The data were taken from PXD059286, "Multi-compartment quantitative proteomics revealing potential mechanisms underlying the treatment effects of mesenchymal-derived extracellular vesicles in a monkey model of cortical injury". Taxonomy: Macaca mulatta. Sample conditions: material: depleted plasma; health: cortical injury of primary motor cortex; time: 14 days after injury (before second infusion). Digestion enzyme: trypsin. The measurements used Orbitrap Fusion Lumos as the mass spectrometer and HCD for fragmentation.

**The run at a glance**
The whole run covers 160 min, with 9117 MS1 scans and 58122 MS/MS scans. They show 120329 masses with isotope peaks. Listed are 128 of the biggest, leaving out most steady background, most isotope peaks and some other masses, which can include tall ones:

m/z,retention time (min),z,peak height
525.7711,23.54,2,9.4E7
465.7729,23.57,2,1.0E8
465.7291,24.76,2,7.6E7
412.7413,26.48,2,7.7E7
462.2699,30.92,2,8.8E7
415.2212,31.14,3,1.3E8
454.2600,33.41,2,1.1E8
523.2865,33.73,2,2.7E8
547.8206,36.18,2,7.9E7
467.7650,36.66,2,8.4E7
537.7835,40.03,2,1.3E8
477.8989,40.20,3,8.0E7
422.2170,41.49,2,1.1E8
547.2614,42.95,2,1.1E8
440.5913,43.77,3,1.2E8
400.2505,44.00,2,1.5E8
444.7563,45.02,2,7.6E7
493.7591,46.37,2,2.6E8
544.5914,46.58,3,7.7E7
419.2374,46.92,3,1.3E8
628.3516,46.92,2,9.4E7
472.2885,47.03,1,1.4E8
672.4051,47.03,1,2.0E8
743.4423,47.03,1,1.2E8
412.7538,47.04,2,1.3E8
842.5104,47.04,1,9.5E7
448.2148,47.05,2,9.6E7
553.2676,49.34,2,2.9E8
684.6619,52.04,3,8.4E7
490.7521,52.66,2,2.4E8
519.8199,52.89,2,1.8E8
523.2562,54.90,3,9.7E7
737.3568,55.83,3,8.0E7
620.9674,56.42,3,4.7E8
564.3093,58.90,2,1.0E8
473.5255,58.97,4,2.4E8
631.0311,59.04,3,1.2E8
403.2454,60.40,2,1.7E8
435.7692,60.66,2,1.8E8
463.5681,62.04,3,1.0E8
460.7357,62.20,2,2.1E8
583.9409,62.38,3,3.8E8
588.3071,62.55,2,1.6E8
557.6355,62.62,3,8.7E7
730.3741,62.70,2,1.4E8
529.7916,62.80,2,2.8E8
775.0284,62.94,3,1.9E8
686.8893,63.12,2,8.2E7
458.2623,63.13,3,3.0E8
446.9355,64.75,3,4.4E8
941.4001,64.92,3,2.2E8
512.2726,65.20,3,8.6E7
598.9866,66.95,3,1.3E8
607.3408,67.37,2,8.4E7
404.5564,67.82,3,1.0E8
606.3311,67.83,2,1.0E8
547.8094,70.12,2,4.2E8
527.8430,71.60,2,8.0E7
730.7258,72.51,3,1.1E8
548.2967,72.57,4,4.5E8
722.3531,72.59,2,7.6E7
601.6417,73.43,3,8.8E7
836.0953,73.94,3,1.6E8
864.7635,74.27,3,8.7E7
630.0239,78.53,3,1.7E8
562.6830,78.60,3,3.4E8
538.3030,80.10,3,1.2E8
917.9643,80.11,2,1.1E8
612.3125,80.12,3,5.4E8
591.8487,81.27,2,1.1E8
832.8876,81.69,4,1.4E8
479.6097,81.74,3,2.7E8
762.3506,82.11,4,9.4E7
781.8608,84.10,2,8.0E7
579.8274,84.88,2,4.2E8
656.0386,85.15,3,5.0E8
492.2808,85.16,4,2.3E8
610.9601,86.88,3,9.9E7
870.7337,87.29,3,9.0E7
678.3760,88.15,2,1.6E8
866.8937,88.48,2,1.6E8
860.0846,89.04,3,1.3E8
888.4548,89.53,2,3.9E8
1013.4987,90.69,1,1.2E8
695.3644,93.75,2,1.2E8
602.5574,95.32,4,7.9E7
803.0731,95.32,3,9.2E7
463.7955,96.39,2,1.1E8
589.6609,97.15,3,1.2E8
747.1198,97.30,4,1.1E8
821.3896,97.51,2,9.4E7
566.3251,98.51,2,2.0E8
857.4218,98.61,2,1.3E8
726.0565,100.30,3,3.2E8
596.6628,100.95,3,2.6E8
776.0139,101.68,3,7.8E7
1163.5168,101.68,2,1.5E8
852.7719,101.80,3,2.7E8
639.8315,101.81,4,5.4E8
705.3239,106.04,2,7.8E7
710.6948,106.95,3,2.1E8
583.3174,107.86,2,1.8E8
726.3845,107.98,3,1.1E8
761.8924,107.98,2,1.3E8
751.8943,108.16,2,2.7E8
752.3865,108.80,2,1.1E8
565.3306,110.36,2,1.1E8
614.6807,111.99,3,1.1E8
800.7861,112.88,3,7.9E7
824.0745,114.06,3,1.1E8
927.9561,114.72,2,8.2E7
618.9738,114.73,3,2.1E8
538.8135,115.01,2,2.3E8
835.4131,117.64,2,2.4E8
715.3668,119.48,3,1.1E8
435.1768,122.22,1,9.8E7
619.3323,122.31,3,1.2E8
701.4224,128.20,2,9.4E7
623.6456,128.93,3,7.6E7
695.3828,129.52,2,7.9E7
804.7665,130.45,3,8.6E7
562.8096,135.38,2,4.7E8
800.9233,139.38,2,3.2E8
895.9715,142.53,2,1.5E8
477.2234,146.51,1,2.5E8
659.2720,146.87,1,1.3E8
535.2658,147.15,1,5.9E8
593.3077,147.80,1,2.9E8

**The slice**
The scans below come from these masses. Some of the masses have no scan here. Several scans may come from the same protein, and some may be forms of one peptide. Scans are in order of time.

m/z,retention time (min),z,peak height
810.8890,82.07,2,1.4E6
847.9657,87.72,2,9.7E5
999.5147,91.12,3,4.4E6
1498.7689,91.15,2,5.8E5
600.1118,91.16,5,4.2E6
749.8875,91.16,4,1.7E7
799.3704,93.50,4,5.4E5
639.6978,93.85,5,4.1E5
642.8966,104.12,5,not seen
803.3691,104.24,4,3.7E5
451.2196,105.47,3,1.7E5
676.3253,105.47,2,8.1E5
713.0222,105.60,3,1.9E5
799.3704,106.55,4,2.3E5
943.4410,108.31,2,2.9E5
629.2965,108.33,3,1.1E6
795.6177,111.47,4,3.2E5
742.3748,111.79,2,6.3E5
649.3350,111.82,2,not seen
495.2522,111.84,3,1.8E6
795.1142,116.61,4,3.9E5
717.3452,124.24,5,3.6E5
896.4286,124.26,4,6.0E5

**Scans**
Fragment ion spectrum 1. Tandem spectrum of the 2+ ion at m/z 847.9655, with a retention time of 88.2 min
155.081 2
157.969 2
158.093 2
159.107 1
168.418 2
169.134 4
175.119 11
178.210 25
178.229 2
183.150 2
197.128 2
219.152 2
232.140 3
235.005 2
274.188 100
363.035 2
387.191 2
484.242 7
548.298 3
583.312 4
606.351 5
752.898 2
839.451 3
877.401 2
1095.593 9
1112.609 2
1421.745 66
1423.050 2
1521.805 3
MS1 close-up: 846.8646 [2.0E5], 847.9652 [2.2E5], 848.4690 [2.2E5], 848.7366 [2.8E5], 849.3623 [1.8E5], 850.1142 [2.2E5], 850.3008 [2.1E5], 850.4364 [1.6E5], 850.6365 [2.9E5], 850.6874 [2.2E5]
Peptide: PVTGEVPPRYPLDVR
Match probability: 0.90
From: Hemopexin (EGK_06541, G7NE15)
Annotated peaks: [(175.119, "y1"), (274.188, "y2"), (1112.609, "y9"), (606.351, "y10^2+"), (197.128, "b2"), (484.242, "b5"), (583.312, "b6"), (1421.745, "b13"), (158.093, "y1-NH3"), (1095.593, "y9-NH3"), (548.298, "y9-NH3^2+"), (169.134, "a2"), (839.451, "prec-NH3^2+"), (387.191, "int VTGE")]

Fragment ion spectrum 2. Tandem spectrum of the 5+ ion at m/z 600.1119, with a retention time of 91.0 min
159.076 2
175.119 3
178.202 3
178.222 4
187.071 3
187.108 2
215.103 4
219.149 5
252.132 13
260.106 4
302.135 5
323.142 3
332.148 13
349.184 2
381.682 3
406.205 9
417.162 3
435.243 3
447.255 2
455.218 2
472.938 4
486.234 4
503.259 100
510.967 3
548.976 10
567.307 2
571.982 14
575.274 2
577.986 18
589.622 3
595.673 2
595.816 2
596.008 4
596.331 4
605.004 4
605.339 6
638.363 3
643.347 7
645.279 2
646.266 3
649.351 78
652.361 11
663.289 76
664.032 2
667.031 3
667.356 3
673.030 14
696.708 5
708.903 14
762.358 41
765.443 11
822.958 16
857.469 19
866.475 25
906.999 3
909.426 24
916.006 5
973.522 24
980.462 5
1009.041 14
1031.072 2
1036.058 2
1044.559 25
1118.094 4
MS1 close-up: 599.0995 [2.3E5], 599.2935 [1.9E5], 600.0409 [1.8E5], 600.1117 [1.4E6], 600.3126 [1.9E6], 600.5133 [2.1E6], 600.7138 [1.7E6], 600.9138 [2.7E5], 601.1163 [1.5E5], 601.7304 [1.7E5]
Peptide: RLEKEVGSPHGIILDSVDAAFVC(cam)PGSSR
Match probability: 0.99
From: Hemopexin (EGK_06541, G7NE15)
Annotated peaks: [(175.119, "y1"), (349.184, "y3"), (406.205, "y4"), (503.259, "y5"), (252.132, "y5^2+"), (663.289, "y6"), (332.148, "y6^2+"), (762.358, "y7"), (381.682, "y7^2+"), (909.426, "y8"), (455.218, "y8^2+"), (980.462, "y9"), (567.307, "b10^2+"), (595.816, "b11^2+"), (652.361, "b12^2+"), (435.243, "b12^3+"), (708.903, "b13^2+"), (472.938, "b13^3+"), (765.443, "b14^2+"), (822.958, "b15^2+"), (548.976, "b15^3+"), (866.475, "b16^2+"), (577.986, "b16^3+"), (916.006, "b17^2+"), (973.522, "b18^2+"), (649.351, "b18^3+"), (1009.041, "b19^2+"), (673.030, "b19^3+"), (1044.559, "b20^2+"), (696.708, "b20^3+"), (1118.094, "b21^2+"), (486.234, "y5-NH3"), (645.279, "y6-H2O"), (646.266, "y6-NH3"), (323.142, "y6-H2O^2+"), (638.363, "b5-H2O"), (857.469, "b16-H2O^2+"), (906.999, "b17-H2O^2+"), (159.076, "int DA-CO"), (187.071, "int DA"), (187.108, "int SV"), (215.103, "int VD"), (260.106, "int VC(cam)"), (302.135, "int DSV"), (417.162, "int DSVD")]

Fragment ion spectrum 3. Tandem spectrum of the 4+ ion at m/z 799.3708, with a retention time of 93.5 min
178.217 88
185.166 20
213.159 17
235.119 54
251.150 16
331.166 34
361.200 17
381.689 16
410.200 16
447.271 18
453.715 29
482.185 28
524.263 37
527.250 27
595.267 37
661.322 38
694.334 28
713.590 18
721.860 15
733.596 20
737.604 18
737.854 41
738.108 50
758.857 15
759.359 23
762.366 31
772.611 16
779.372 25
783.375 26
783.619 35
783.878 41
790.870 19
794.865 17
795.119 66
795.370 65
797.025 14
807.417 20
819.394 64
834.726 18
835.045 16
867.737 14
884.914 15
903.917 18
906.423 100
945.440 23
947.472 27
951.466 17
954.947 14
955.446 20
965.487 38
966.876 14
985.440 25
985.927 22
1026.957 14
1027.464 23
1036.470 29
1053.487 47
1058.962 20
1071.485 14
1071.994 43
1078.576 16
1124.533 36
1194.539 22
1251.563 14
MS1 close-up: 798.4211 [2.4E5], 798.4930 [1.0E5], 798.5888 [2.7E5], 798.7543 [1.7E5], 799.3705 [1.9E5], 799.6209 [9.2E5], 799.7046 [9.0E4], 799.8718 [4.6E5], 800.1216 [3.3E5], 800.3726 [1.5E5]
Peptide: C(cam)SPHLVLSALM(ox)SDNHGATYAFSGTHYWR
Match probability: 0.99
From: Hemopexin (EGK_06541, G7NE15)
Annotated peaks: [(361.200, "y2"), (524.263, "y3"), (661.322, "y4"), (331.166, "y4^2+"), (762.366, "y5"), (381.689, "y5^2+"), (819.394, "y6"), (410.200, "y6^2+"), (906.423, "y7"), (453.715, "y7^2+"), (1053.487, "y8"), (527.250, "y8^2+"), (1124.533, "y9"), (758.857, "y13^2+"), (985.440, "y17^2+"), (1058.962, "y18^2+"), (1194.539, "y21^2+"), (737.604, "y26^4+"), (482.185, "b4"), (595.267, "b5"), (694.334, "b6"), (807.417, "b7"), (965.487, "b9"), (1078.576, "b10"), (903.917, "b17^2+"), (1071.485, "b20^2+"), (945.440, "b26^3+"), (1036.470, "y8-NH3"), (947.472, "b9-H2O"), (1026.957, "b19-H2O^2+"), (1027.464, "b19-NH3^2+"), (783.375, "prec-CH4SO^4+"), (794.865, "prec-H2O^4+"), (795.119, "prec-NH3^4+"), (185.166, "int LV-CO"), (213.159, "int LV"), (235.119, "int PH"), (251.150, "int HL"), (447.271, "int PHLV"), (737.854, "y26^4+ isotope"), (738.108, "y26^4+ 2nd isotope"), (759.359, "y13^2+ isotope"), (783.619, "prec-CH4SO^4+ isotope"), (795.370, "prec-NH3^4+ isotope")]

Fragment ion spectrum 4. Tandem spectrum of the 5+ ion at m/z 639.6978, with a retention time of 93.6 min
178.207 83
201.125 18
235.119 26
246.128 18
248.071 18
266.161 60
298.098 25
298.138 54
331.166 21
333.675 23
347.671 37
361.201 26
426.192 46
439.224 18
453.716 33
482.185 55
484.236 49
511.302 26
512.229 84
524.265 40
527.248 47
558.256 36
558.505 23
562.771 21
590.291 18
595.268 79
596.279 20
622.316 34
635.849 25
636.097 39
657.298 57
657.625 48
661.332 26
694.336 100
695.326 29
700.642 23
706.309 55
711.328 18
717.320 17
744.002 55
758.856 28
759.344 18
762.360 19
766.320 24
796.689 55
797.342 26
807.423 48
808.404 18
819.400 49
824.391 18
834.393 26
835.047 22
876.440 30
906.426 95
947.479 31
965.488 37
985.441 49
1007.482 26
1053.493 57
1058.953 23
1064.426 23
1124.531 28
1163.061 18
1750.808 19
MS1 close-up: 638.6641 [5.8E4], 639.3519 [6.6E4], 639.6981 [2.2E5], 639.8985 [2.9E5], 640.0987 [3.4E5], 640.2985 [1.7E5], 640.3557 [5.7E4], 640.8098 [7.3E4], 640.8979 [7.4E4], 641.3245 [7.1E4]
Same neutral mass as scan 3, in a different charge state and at about the same time. The peaks in common include scan 3's y7, y7^2+, y8, y8^2+, y9, y13^2+, y17^2+ and y18^2+.
Peptide: C(cam)SPHLVLSALM(ox)SDNHGATYAFSGTHYWR
Match probability: 0.99
From: Hemopexin (EGK_06541, G7NE15)
Annotated peaks: [(361.201, "y2"), (524.265, "y3"), (661.332, "y4"), (331.166, "y4^2+"), (819.400, "y6"), (906.426, "y7"), (453.716, "y7^2+"), (1053.493, "y8"), (527.248, "y8^2+"), (1124.531, "y9"), (562.771, "y9^2+"), (758.856, "y13^2+"), (985.441, "y17^2+"), (657.298, "y17^3+"), (1058.953, "y18^2+"), (706.309, "y18^3+"), (744.002, "y19^3+"), (796.689, "y21^3+"), (834.393, "y22^3+"), (590.291, "y26^5+"), (248.071, "b2"), (482.185, "b4"), (595.268, "b5"), (298.138, "b5^2+"), (694.336, "b6"), (347.671, "b6^2+"), (807.423, "b7"), (965.488, "b9"), (876.440, "b8-H2O"), (947.479, "b9-H2O"), (636.097, "prec-H2O^5+"), (201.125, "int LS"), (235.119, "int PH")]

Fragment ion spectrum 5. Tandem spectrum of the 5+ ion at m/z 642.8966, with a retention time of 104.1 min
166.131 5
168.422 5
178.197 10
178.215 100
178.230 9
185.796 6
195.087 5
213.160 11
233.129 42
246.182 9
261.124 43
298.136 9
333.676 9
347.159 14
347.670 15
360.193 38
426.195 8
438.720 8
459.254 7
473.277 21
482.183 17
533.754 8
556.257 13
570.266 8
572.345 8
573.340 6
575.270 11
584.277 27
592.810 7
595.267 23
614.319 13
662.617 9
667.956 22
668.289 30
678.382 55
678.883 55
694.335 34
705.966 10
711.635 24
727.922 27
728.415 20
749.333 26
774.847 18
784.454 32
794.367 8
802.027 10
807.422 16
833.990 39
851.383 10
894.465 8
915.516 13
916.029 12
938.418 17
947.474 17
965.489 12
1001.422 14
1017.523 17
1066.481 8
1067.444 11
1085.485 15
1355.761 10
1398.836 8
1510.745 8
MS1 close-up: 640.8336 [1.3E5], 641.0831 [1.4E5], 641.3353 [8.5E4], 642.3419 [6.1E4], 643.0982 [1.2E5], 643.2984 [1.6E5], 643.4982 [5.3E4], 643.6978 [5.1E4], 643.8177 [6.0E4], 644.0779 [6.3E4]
Compared with scan 3, the neutral mass is about 15.99 Da heavier. The peaks in common include scan 3's b4, b5, b6, b7 and b9.
Peptide: C(cam)SPHLVLSALMSDNHGATYAFSGTHYW(diox)R
Match probability: 0.85
Not ruled out: something else, 0.15
From: Hemopexin (EGK_06541, G7NE15)
Annotated peaks: [(556.257, "y3"), (347.159, "y4^2+"), (794.367, "y5"), (851.383, "y6"), (426.195, "y6^2+"), (938.418, "y7"), (1085.485, "y8"), (774.847, "y13^2+"), (1001.422, "y17^2+"), (667.956, "y17^3+"), (711.635, "y18^3+"), (749.333, "y19^3+"), (802.027, "y21^3+"), (482.183, "b4"), (595.267, "b5"), (298.136, "b5^2+"), (694.335, "b6"), (347.670, "b6^2+"), (807.422, "b7"), (894.465, "b8"), (965.489, "b9"), (438.720, "b8-H2O^2+"), (947.474, "b9-H2O"), (668.289, "y17^3+ isotope")]

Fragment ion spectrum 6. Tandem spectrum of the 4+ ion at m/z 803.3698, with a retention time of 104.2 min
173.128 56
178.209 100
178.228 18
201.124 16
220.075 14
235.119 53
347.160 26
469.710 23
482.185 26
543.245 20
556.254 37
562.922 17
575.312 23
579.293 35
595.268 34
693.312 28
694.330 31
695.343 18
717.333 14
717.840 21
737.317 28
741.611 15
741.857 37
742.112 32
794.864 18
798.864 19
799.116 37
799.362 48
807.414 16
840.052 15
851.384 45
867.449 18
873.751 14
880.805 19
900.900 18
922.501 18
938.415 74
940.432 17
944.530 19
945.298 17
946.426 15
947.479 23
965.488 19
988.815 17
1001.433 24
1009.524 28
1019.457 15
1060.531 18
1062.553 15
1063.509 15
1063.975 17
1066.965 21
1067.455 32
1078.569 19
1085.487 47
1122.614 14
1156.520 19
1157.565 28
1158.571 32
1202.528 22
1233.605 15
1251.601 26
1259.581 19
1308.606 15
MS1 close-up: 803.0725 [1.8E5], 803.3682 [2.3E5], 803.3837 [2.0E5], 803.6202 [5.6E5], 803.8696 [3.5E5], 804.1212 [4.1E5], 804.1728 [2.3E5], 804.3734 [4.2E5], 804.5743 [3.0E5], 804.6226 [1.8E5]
Same neutral mass as scan 5, in a different charge state and at about the same time. The peaks in common include that scan's b7, b9, y3, y4^2+, y6, y7, y8 and y17^2+.
Peptide: C(cam)SPHLVLSALMSDNHGATYAFSGTHYW(diox)R
Match probability: 0.85
Not ruled out: something else, 0.15
From: Hemopexin (EGK_06541, G7NE15)
Annotated peaks: [(556.254, "y3"), (693.312, "y4"), (347.160, "y4^2+"), (851.384, "y6"), (938.415, "y7"), (469.710, "y7^2+"), (1085.487, "y8"), (543.245, "y8^2+"), (1156.520, "y9"), (1001.433, "y17^2+"), (1066.965, "y18^2+"), (1202.528, "y21^2+"), (1308.606, "y23^2+"), (482.185, "b4"), (595.268, "b5"), (694.330, "b6"), (807.414, "b7"), (965.488, "b9"), (1078.569, "b10"), (1063.509, "b20^2+"), (1259.581, "b24^2+"), (840.052, "b24^3+"), (947.479, "b9-H2O"), (1019.457, "b19-NH3^2+"), (220.075, "a2"), (798.864, "prec-H2O^4+"), (799.116, "prec-NH3^4+"), (173.128, "int LS-CO"), (201.124, "int LS"), (235.119, "int PH"), (799.362, "prec-NH3^4+ isotope")]

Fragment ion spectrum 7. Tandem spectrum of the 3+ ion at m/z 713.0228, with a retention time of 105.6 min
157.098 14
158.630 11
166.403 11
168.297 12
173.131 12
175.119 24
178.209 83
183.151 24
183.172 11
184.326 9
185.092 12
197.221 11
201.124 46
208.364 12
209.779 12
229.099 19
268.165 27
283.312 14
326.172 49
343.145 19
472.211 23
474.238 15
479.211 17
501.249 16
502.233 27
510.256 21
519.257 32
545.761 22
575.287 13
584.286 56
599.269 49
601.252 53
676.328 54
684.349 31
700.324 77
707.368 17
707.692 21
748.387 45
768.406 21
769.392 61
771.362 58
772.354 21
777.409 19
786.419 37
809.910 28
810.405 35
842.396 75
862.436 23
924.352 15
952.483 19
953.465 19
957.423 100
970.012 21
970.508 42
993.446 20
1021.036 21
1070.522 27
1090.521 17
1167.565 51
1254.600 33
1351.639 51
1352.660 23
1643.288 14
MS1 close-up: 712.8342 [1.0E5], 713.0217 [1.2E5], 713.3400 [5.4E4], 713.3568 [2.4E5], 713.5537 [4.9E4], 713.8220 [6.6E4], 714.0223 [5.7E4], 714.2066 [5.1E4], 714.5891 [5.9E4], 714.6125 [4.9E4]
Peptide: QDKFPGIPSPLDAAVEC(cam)HR
Match probability: 0.99
From: Hemopexin (EGK_06541, G7NE15)
Annotated peaks: [(175.119, "y1"), (472.211, "y3"), (601.252, "y4"), (700.324, "y5"), (771.362, "y6"), (842.396, "y7"), (957.423, "y8"), (479.211, "y8^2+"), (1070.522, "y9"), (1167.565, "y10"), (584.286, "y10^2+"), (1254.600, "y11"), (1351.639, "y12"), (676.328, "y12^2+"), (809.910, "y15^2+"), (519.257, "b4"), (786.419, "b7"), (970.508, "b9"), (575.287, "y10-H2O^2+"), (501.249, "b4-H2O"), (502.233, "b4-NH3"), (768.406, "b7-H2O"), (769.392, "b7-NH3"), (952.483, "b9-H2O"), (953.465, "b9-NH3"), (157.098, "int PS-CO"), (185.092, "int PS"), (268.165, "int PGI"), (326.172, "int PLD"), (510.256, "int PSPLD"), (810.405, "y15^2+ isotope")]

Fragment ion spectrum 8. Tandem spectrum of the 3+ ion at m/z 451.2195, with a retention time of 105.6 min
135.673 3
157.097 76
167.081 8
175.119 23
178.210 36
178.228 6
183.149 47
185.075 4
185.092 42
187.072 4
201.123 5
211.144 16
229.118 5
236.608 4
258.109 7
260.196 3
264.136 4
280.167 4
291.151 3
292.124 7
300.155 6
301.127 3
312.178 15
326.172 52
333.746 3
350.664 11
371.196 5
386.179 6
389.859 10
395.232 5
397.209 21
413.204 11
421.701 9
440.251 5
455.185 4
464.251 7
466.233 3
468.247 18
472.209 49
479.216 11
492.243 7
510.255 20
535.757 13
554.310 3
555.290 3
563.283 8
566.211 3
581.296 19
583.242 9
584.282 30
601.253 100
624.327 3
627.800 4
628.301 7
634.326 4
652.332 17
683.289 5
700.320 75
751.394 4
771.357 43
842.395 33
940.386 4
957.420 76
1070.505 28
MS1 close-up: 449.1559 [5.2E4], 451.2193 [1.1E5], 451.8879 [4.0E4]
Against scan 7, this peptide measures about 785.41 Da lighter. Shared peaks include scan 7's y4, y5, y6, y7, y8, y8^2+, y9 and y10^2+. Moved by the same mass: that scan's b9 to 185.092 (b2 here).
Peptide: PSPLDAAVEC(cam)HR
Match probability: 0.99
From: Hemopexin (EGK_06541, G7NE15)
Annotated peaks: [(175.119, "y1"), (312.178, "y2"), (472.209, "y3"), (236.608, "y3^2+"), (601.253, "y4"), (301.127, "y4^2+"), (700.320, "y5"), (350.664, "y5^2+"), (771.357, "y6"), (386.179, "y6^2+"), (842.395, "y7"), (421.701, "y7^2+"), (957.420, "y8"), (479.216, "y8^2+"), (1070.505, "y9"), (535.757, "y9^2+"), (584.282, "y10^2+"), (389.859, "y10^3+"), (627.800, "y11^2+"), (185.092, "b2"), (395.232, "b4"), (510.255, "b5"), (581.296, "b6"), (652.332, "b7"), (751.394, "b8"), (455.185, "y3-NH3"), (583.242, "y4-H2O"), (292.124, "y4-H2O^2+"), (683.289, "y5-NH3"), (940.386, "y8-NH3"), (167.081, "b2-H2O"), (264.136, "b3-H2O"), (492.243, "b5-H2O"), (563.283, "b6-H2O"), (634.326, "b7-H2O"), (157.097, "a2"), (183.149, "int PL-CO"), (187.072, "int DA"), (201.123, "int LD-CO"), (211.144, "int PL"), (229.118, "int LD"), (258.109, "int DAA"), (300.155, "int LDA"), (326.172, "int PLD"), (371.196, "int LDAA"), (397.209, "int PLDA"), (413.204, "int SPLD"), (468.247, "int PLDAA")]

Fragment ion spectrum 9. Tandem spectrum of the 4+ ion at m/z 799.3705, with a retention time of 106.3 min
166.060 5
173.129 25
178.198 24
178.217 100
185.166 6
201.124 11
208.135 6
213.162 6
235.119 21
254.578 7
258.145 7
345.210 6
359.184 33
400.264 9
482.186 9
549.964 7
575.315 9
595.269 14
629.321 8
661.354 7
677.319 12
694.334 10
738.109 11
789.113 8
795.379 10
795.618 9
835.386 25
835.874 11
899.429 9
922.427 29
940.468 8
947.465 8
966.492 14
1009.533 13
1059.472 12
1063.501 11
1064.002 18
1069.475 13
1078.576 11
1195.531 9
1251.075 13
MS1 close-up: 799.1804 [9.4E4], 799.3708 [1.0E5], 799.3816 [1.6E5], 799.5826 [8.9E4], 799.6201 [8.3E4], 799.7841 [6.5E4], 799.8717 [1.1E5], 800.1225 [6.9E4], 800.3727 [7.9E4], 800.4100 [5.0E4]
Peptide: C(cam)SPHLVLSALMSDNHGATYAFSGTHYW(ox)R
Match probability: 0.35
Not ruled out: something else, 0.65
From: Hemopexin (EGK_06541, G7NE15), if the peptide is right
Annotated peaks: [(677.319, "y4"), (835.386, "y6"), (922.427, "y7"), (1069.475, "y8"), (1251.075, "y22^2+"), (482.186, "b4"), (595.269, "b5"), (694.334, "b6"), (1078.576, "b10"), (1063.501, "b20^2+"), (359.184, "y2-H2O"), (947.465, "b9-H2O"), (1064.002, "b20^2+ isotope")]

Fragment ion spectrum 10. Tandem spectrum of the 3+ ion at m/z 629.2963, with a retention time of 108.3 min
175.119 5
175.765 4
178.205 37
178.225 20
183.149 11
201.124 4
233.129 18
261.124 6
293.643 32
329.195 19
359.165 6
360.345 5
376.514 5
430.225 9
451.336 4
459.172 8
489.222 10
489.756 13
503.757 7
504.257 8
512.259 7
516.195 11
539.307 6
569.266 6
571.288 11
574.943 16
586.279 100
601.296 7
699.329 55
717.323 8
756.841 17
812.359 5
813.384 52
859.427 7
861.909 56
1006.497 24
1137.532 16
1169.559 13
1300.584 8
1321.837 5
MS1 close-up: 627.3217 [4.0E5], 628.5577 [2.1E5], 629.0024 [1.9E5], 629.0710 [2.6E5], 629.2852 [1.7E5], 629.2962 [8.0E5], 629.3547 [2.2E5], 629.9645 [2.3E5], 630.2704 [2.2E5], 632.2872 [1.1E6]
Peptide: YPLDVRDYFMPC(cam)PGR
Match probability: 0.95
From: Hemopexin (EGK_06541, G7NE15)
Annotated peaks: [(175.119, "y1"), (329.195, "y3"), (489.222, "y4"), (586.279, "y5"), (293.643, "y5^2+"), (717.323, "y6"), (359.165, "y6^2+"), (756.841, "y12^2+"), (813.384, "y13^2+"), (861.909, "y14^2+"), (574.943, "y14^3+"), (261.124, "b2"), (859.427, "b7"), (430.225, "b7^2+"), (1169.559, "b9"), (1300.584, "b10"), (699.329, "b11^2+"), (233.129, "a2")]

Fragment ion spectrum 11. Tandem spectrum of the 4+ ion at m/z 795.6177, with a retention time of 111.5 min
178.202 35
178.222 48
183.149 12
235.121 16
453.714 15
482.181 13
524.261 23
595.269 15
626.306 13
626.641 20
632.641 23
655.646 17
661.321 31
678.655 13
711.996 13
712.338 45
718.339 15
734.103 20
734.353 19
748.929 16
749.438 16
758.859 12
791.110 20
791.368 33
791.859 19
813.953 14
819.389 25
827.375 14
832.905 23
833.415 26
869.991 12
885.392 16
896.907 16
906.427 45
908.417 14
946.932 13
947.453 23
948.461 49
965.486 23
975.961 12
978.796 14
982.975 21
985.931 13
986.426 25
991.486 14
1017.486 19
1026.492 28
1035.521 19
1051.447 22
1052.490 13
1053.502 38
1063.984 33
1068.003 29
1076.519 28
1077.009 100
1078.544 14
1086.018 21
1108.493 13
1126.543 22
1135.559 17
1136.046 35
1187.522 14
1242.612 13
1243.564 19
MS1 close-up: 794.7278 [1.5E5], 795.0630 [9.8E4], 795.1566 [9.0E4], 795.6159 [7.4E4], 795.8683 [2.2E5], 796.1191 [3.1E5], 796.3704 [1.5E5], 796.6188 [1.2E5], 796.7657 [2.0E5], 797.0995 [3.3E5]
Against scan 4, the neutral mass is about 15.01 Da lighter. Recurring here: scan 4's b9, y3, y4, y6, y7, y7^2+, y8 and y13^2+. Shifted by that mass, divided by the ion's charge: scan 4's y18^2+ to 1051.447.
Peptide: C(cam)SPHLVLSALMSDN(deam)HGATYAFSGTHYWR
Match probability: 0.95
From: Hemopexin (EGK_06541, G7NE15)
Annotated peaks: [(524.261, "y3"), (661.321, "y4"), (819.389, "y6"), (906.427, "y7"), (453.714, "y7^2+"), (1053.502, "y8"), (758.859, "y13^2+"), (827.375, "y14^2+"), (985.931, "y17^2+"), (1051.447, "y18^2+"), (1243.564, "y22^2+"), (482.181, "b4"), (595.269, "b5"), (965.486, "b9"), (946.932, "b18^2+"), (1063.984, "b20^2+"), (791.110, "prec-H2O^4+"), (791.368, "prec-NH3^4+"), (986.426, "y17^2+ isotope")]

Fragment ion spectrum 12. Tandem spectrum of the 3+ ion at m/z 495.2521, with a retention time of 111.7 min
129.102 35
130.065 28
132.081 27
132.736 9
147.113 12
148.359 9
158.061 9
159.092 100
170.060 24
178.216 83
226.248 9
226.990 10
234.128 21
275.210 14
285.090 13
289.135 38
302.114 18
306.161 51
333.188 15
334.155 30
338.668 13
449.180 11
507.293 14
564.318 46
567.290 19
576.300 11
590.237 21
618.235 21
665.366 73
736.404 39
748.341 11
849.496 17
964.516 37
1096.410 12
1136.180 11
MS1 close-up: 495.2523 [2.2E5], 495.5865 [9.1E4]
Peptide: WFWDLATGTMKK
Match probability: 0.99
From: Hemopexin (EGK_06541, G7NE15)
Annotated peaks: [(147.113, "y1"), (275.210, "y2"), (507.293, "y4"), (564.318, "y5"), (665.366, "y6"), (333.188, "y6^2+"), (736.404, "y7"), (849.496, "y8"), (964.516, "y9"), (334.155, "b2"), (748.341, "b5"), (129.102, "y1-H2O"), (567.290, "y10-NH3^2+"), (306.161, "a2"), (302.114, "int WD"), (449.180, "int FWD"), (159.092, "immonium W")]

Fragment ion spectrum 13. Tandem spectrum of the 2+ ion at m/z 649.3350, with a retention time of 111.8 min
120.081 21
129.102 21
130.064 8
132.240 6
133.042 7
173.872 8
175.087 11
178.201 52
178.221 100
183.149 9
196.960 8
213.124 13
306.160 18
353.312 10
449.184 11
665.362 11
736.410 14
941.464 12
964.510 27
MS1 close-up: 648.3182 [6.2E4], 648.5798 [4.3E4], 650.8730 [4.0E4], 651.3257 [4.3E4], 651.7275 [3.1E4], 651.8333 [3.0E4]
Compared with scan 12, the neutral mass is about 186.08 Da lighter. The peaks in common include scan 12's y6, y7 and y9.
Peptide: FWDLATGTMKK
Match probability: 0.90
From: Hemopexin (EGK_06541, G7NE15)
Annotated peaks: [(665.362, "y6"), (736.410, "y7"), (964.510, "y9"), (449.184, "b3"), (129.102, "y1-H2O"), (306.160, "a2"), (120.081, "immonium F")]

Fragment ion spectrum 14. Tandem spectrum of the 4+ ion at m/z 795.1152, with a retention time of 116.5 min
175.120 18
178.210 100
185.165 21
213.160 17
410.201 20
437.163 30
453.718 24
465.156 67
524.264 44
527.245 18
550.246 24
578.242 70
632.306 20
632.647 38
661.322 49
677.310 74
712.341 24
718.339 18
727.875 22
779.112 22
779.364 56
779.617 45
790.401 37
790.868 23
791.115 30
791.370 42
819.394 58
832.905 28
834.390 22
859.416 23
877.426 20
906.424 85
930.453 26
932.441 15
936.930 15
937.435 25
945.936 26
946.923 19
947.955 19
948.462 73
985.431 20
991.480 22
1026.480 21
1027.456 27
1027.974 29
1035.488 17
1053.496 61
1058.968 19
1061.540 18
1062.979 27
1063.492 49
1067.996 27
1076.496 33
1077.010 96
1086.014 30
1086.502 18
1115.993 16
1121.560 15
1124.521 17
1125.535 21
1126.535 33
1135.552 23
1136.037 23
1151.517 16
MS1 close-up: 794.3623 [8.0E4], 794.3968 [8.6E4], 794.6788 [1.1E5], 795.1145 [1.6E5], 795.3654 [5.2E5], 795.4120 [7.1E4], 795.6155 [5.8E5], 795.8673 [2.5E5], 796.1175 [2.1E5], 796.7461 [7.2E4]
Compared with scan 4, this peptide measures about 17.02 Da lighter. Shared peaks include that scan's y7, y7^2+, y8, y8^2+, y9, y17^2+, y18^2+ and y22^3+. Moved by the same mass: that scan's b4 to 465.156, b5 to 578.242, b6 to 677.310, b7 to 790.401, b9 to 948.462.
Peptide: C(pyrocam)SPHLVLSALM(ox)SDNHGATYAFSGTHYWR
Match probability: 0.70
Not ruled out: something else, 0.30
From: Hemopexin (EGK_06541, G7NE15), if the peptide is right
Annotated peaks: [(175.120, "y1"), (524.264, "y3"), (661.322, "y4"), (819.394, "y6"), (410.201, "y6^2+"), (906.424, "y7"), (453.718, "y7^2+"), (1053.496, "y8"), (527.245, "y8^2+"), (1124.521, "y9"), (985.431, "y17^2+"), (1058.968, "y18^2+"), (834.390, "y22^3+"), (465.156, "b4"), (578.242, "b5"), (677.310, "b6"), (790.401, "b7"), (877.426, "b8"), (948.462, "b9"), (1061.540, "b10"), (945.936, "b18^2+"), (1027.456, "b19^2+"), (1062.979, "b20^2+"), (1035.488, "y8-H2O"), (859.416, "b8-H2O"), (930.453, "b9-H2O"), (936.930, "b18-H2O^2+"), (437.163, "a4"), (550.246, "a5"), (779.112, "prec-CH4SO^4+"), (790.868, "prec-NH3^4+"), (185.165, "int LV-CO"), (213.160, "int LV"), (779.364, "prec-CH4SO^4+ isotope"), (779.617, "prec-CH4SO^4+ 2nd isotope"), (791.115, "prec-NH3^4+ isotope"), (791.370, "prec-NH3^4+ 2nd isotope"), (937.435, "b18-H2O^2+ isotope"), (1125.535, "y9 isotope")]

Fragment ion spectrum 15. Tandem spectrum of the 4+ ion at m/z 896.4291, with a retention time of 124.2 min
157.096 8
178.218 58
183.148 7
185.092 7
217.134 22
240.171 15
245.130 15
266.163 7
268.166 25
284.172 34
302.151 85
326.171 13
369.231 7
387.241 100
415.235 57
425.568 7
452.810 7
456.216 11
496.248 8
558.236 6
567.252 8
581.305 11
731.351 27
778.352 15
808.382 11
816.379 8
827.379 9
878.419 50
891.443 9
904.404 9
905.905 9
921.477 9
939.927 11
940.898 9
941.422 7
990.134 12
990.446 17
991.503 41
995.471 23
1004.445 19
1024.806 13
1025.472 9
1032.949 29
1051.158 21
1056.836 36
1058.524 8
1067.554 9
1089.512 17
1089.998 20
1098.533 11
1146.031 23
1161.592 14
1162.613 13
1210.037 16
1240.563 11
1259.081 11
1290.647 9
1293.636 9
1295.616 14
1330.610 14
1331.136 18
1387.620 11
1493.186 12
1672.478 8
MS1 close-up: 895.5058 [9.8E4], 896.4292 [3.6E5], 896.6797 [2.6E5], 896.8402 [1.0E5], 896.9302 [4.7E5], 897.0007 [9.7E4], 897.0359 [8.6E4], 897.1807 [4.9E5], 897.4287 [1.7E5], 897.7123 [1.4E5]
Peptide: FPGIPSPLDAAVEC(cam)HRGEC(cam)QAEGILFFQGDHK
Match probability: 0.90
From: Hemopexin (EGK_06541, G7NE15)
Annotated peaks: [(284.172, "y2"), (456.216, "y4"), (731.351, "y6"), (878.419, "y7"), (991.503, "y8"), (496.248, "y8^2+"), (1161.592, "y10"), (581.305, "y10^2+"), (1290.647, "y11"), (1259.081, "y21^2+"), (1387.620, "y24^2+"), (995.471, "y26^3+"), (1056.836, "y28^3+"), (245.130, "b2"), (302.151, "b3"), (415.235, "b4"), (266.163, "y2-H2O"), (567.252, "y5-NH3"), (816.379, "y14-H2O^2+"), (217.134, "a2"), (387.241, "a4"), (157.096, "int PS-CO"), (185.092, "int PS"), (268.166, "int PGI"), (326.171, "int PLD")]

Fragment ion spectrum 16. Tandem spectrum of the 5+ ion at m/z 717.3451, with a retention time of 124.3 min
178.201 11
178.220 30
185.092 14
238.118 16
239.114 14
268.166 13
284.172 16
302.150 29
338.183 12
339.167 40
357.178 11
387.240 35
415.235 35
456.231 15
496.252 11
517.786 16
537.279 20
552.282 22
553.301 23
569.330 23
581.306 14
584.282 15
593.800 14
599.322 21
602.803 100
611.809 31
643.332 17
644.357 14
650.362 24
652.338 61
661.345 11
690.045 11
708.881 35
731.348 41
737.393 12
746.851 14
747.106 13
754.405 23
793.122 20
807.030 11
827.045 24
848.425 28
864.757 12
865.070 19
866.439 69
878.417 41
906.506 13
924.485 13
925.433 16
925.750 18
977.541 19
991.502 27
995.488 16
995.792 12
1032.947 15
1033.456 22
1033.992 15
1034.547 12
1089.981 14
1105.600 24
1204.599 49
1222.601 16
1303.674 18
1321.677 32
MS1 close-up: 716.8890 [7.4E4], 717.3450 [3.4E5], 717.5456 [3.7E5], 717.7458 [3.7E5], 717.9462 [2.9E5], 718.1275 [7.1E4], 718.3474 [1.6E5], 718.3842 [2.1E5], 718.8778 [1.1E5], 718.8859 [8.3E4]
The same neutral mass as scan 15, in a different charge state and at about the same time. The peaks in common include that scan's b3, b4, y2, y6, y7, y8, y8^2+ and y10^2+.
Peptide: FPGIPSPLDAAVEC(cam)HRGEC(cam)QAEGILFFQGDHK
Match probability: 0.90
From: Hemopexin (EGK_06541, G7NE15)
Annotated peaks: [(284.172, "y2"), (584.282, "y5"), (731.348, "y6"), (878.417, "y7"), (991.502, "y8"), (496.252, "y8^2+"), (581.306, "y10^2+"), (925.433, "y24^3+"), (302.150, "b3"), (415.235, "b4"), (599.322, "b6"), (924.485, "b9"), (827.045, "b23^3+"), (357.178, "y6-H2O^2+"), (387.240, "a4"), (268.166, "int PGI")]

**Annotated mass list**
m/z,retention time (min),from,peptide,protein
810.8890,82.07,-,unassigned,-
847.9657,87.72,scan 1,PVTGEVPPRYPLDVR,Hemopexin (G7NE15)
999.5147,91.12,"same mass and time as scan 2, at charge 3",RLEKEVGSPHGIILDSVDAAFVC(cam)PGSSR,Hemopexin (G7NE15)
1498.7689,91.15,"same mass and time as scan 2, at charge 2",RLEKEVGSPHGIILDSVDAAFVC(cam)PGSSR,Hemopexin (G7NE15)
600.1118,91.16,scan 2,RLEKEVGSPHGIILDSVDAAFVC(cam)PGSSR,Hemopexin (G7NE15)
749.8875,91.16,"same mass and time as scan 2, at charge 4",RLEKEVGSPHGIILDSVDAAFVC(cam)PGSSR,Hemopexin (G7NE15)
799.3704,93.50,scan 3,C(cam)SPHLVLSALM(ox)SDNHGATYAFSGTHYWR,Hemopexin (G7NE15)
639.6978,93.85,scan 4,C(cam)SPHLVLSALM(ox)SDNHGATYAFSGTHYWR,Hemopexin (G7NE15)
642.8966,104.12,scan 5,C(cam)SPHLVLSALMSDNHGATYAFSGTHYW(diox)R,Hemopexin (G7NE15)
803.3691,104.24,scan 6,C(cam)SPHLVLSALMSDNHGATYAFSGTHYW(diox)R,Hemopexin (G7NE15)
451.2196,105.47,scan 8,PSPLDAAVEC(cam)HR,Hemopexin (G7NE15)
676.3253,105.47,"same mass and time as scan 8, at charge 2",PSPLDAAVEC(cam)HR,Hemopexin (G7NE15)
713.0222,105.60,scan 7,QDKFPGIPSPLDAAVEC(cam)HR,Hemopexin (G7NE15)
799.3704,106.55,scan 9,C(cam)SPHLVLSALMSDNHGATYAFSGTHYW(ox)R (only a guess),"Hemopexin (G7NE15), if the peptide is right"
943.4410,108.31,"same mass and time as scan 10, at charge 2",YPLDVRDYFMPC(cam)PGR,Hemopexin (G7NE15)
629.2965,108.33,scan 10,YPLDVRDYFMPC(cam)PGR,Hemopexin (G7NE15)
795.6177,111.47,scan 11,C(cam)SPHLVLSALMSDN(deam)HGATYAFSGTHYWR,Hemopexin (G7NE15)
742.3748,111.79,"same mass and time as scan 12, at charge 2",WFWDLATGTMKK,Hemopexin (G7NE15)
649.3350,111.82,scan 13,FWDLATGTMKK,Hemopexin (G7NE15)
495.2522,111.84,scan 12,WFWDLATGTMKK,Hemopexin (G7NE15)
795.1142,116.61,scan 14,C(pyrocam)SPHLVLSALM(ox)SDNHGATYAFSGTHYWR (uncertain),"Hemopexin (G7NE15), if the peptide is right"
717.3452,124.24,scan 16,FPGIPSPLDAAVEC(cam)HRGEC(cam)QAEGILFFQGDHK,Hemopexin (G7NE15)
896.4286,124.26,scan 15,FPGIPSPLDAAVEC(cam)HRGEC(cam)QAEGILFFQGDHK,Hemopexin (G7NE15)

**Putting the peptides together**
- Scans 1, 2, 3, 4, 5, 6, 7, 8, 10, 11, 12, 13, 15 and 16: 9 peptides of Hemopexin (EGK_06541, G7NE15). These scans cover residues 133-179, 211-234, 257-284 and 344-371 of its 462 residues. Scans 9 and 14 may belong here too.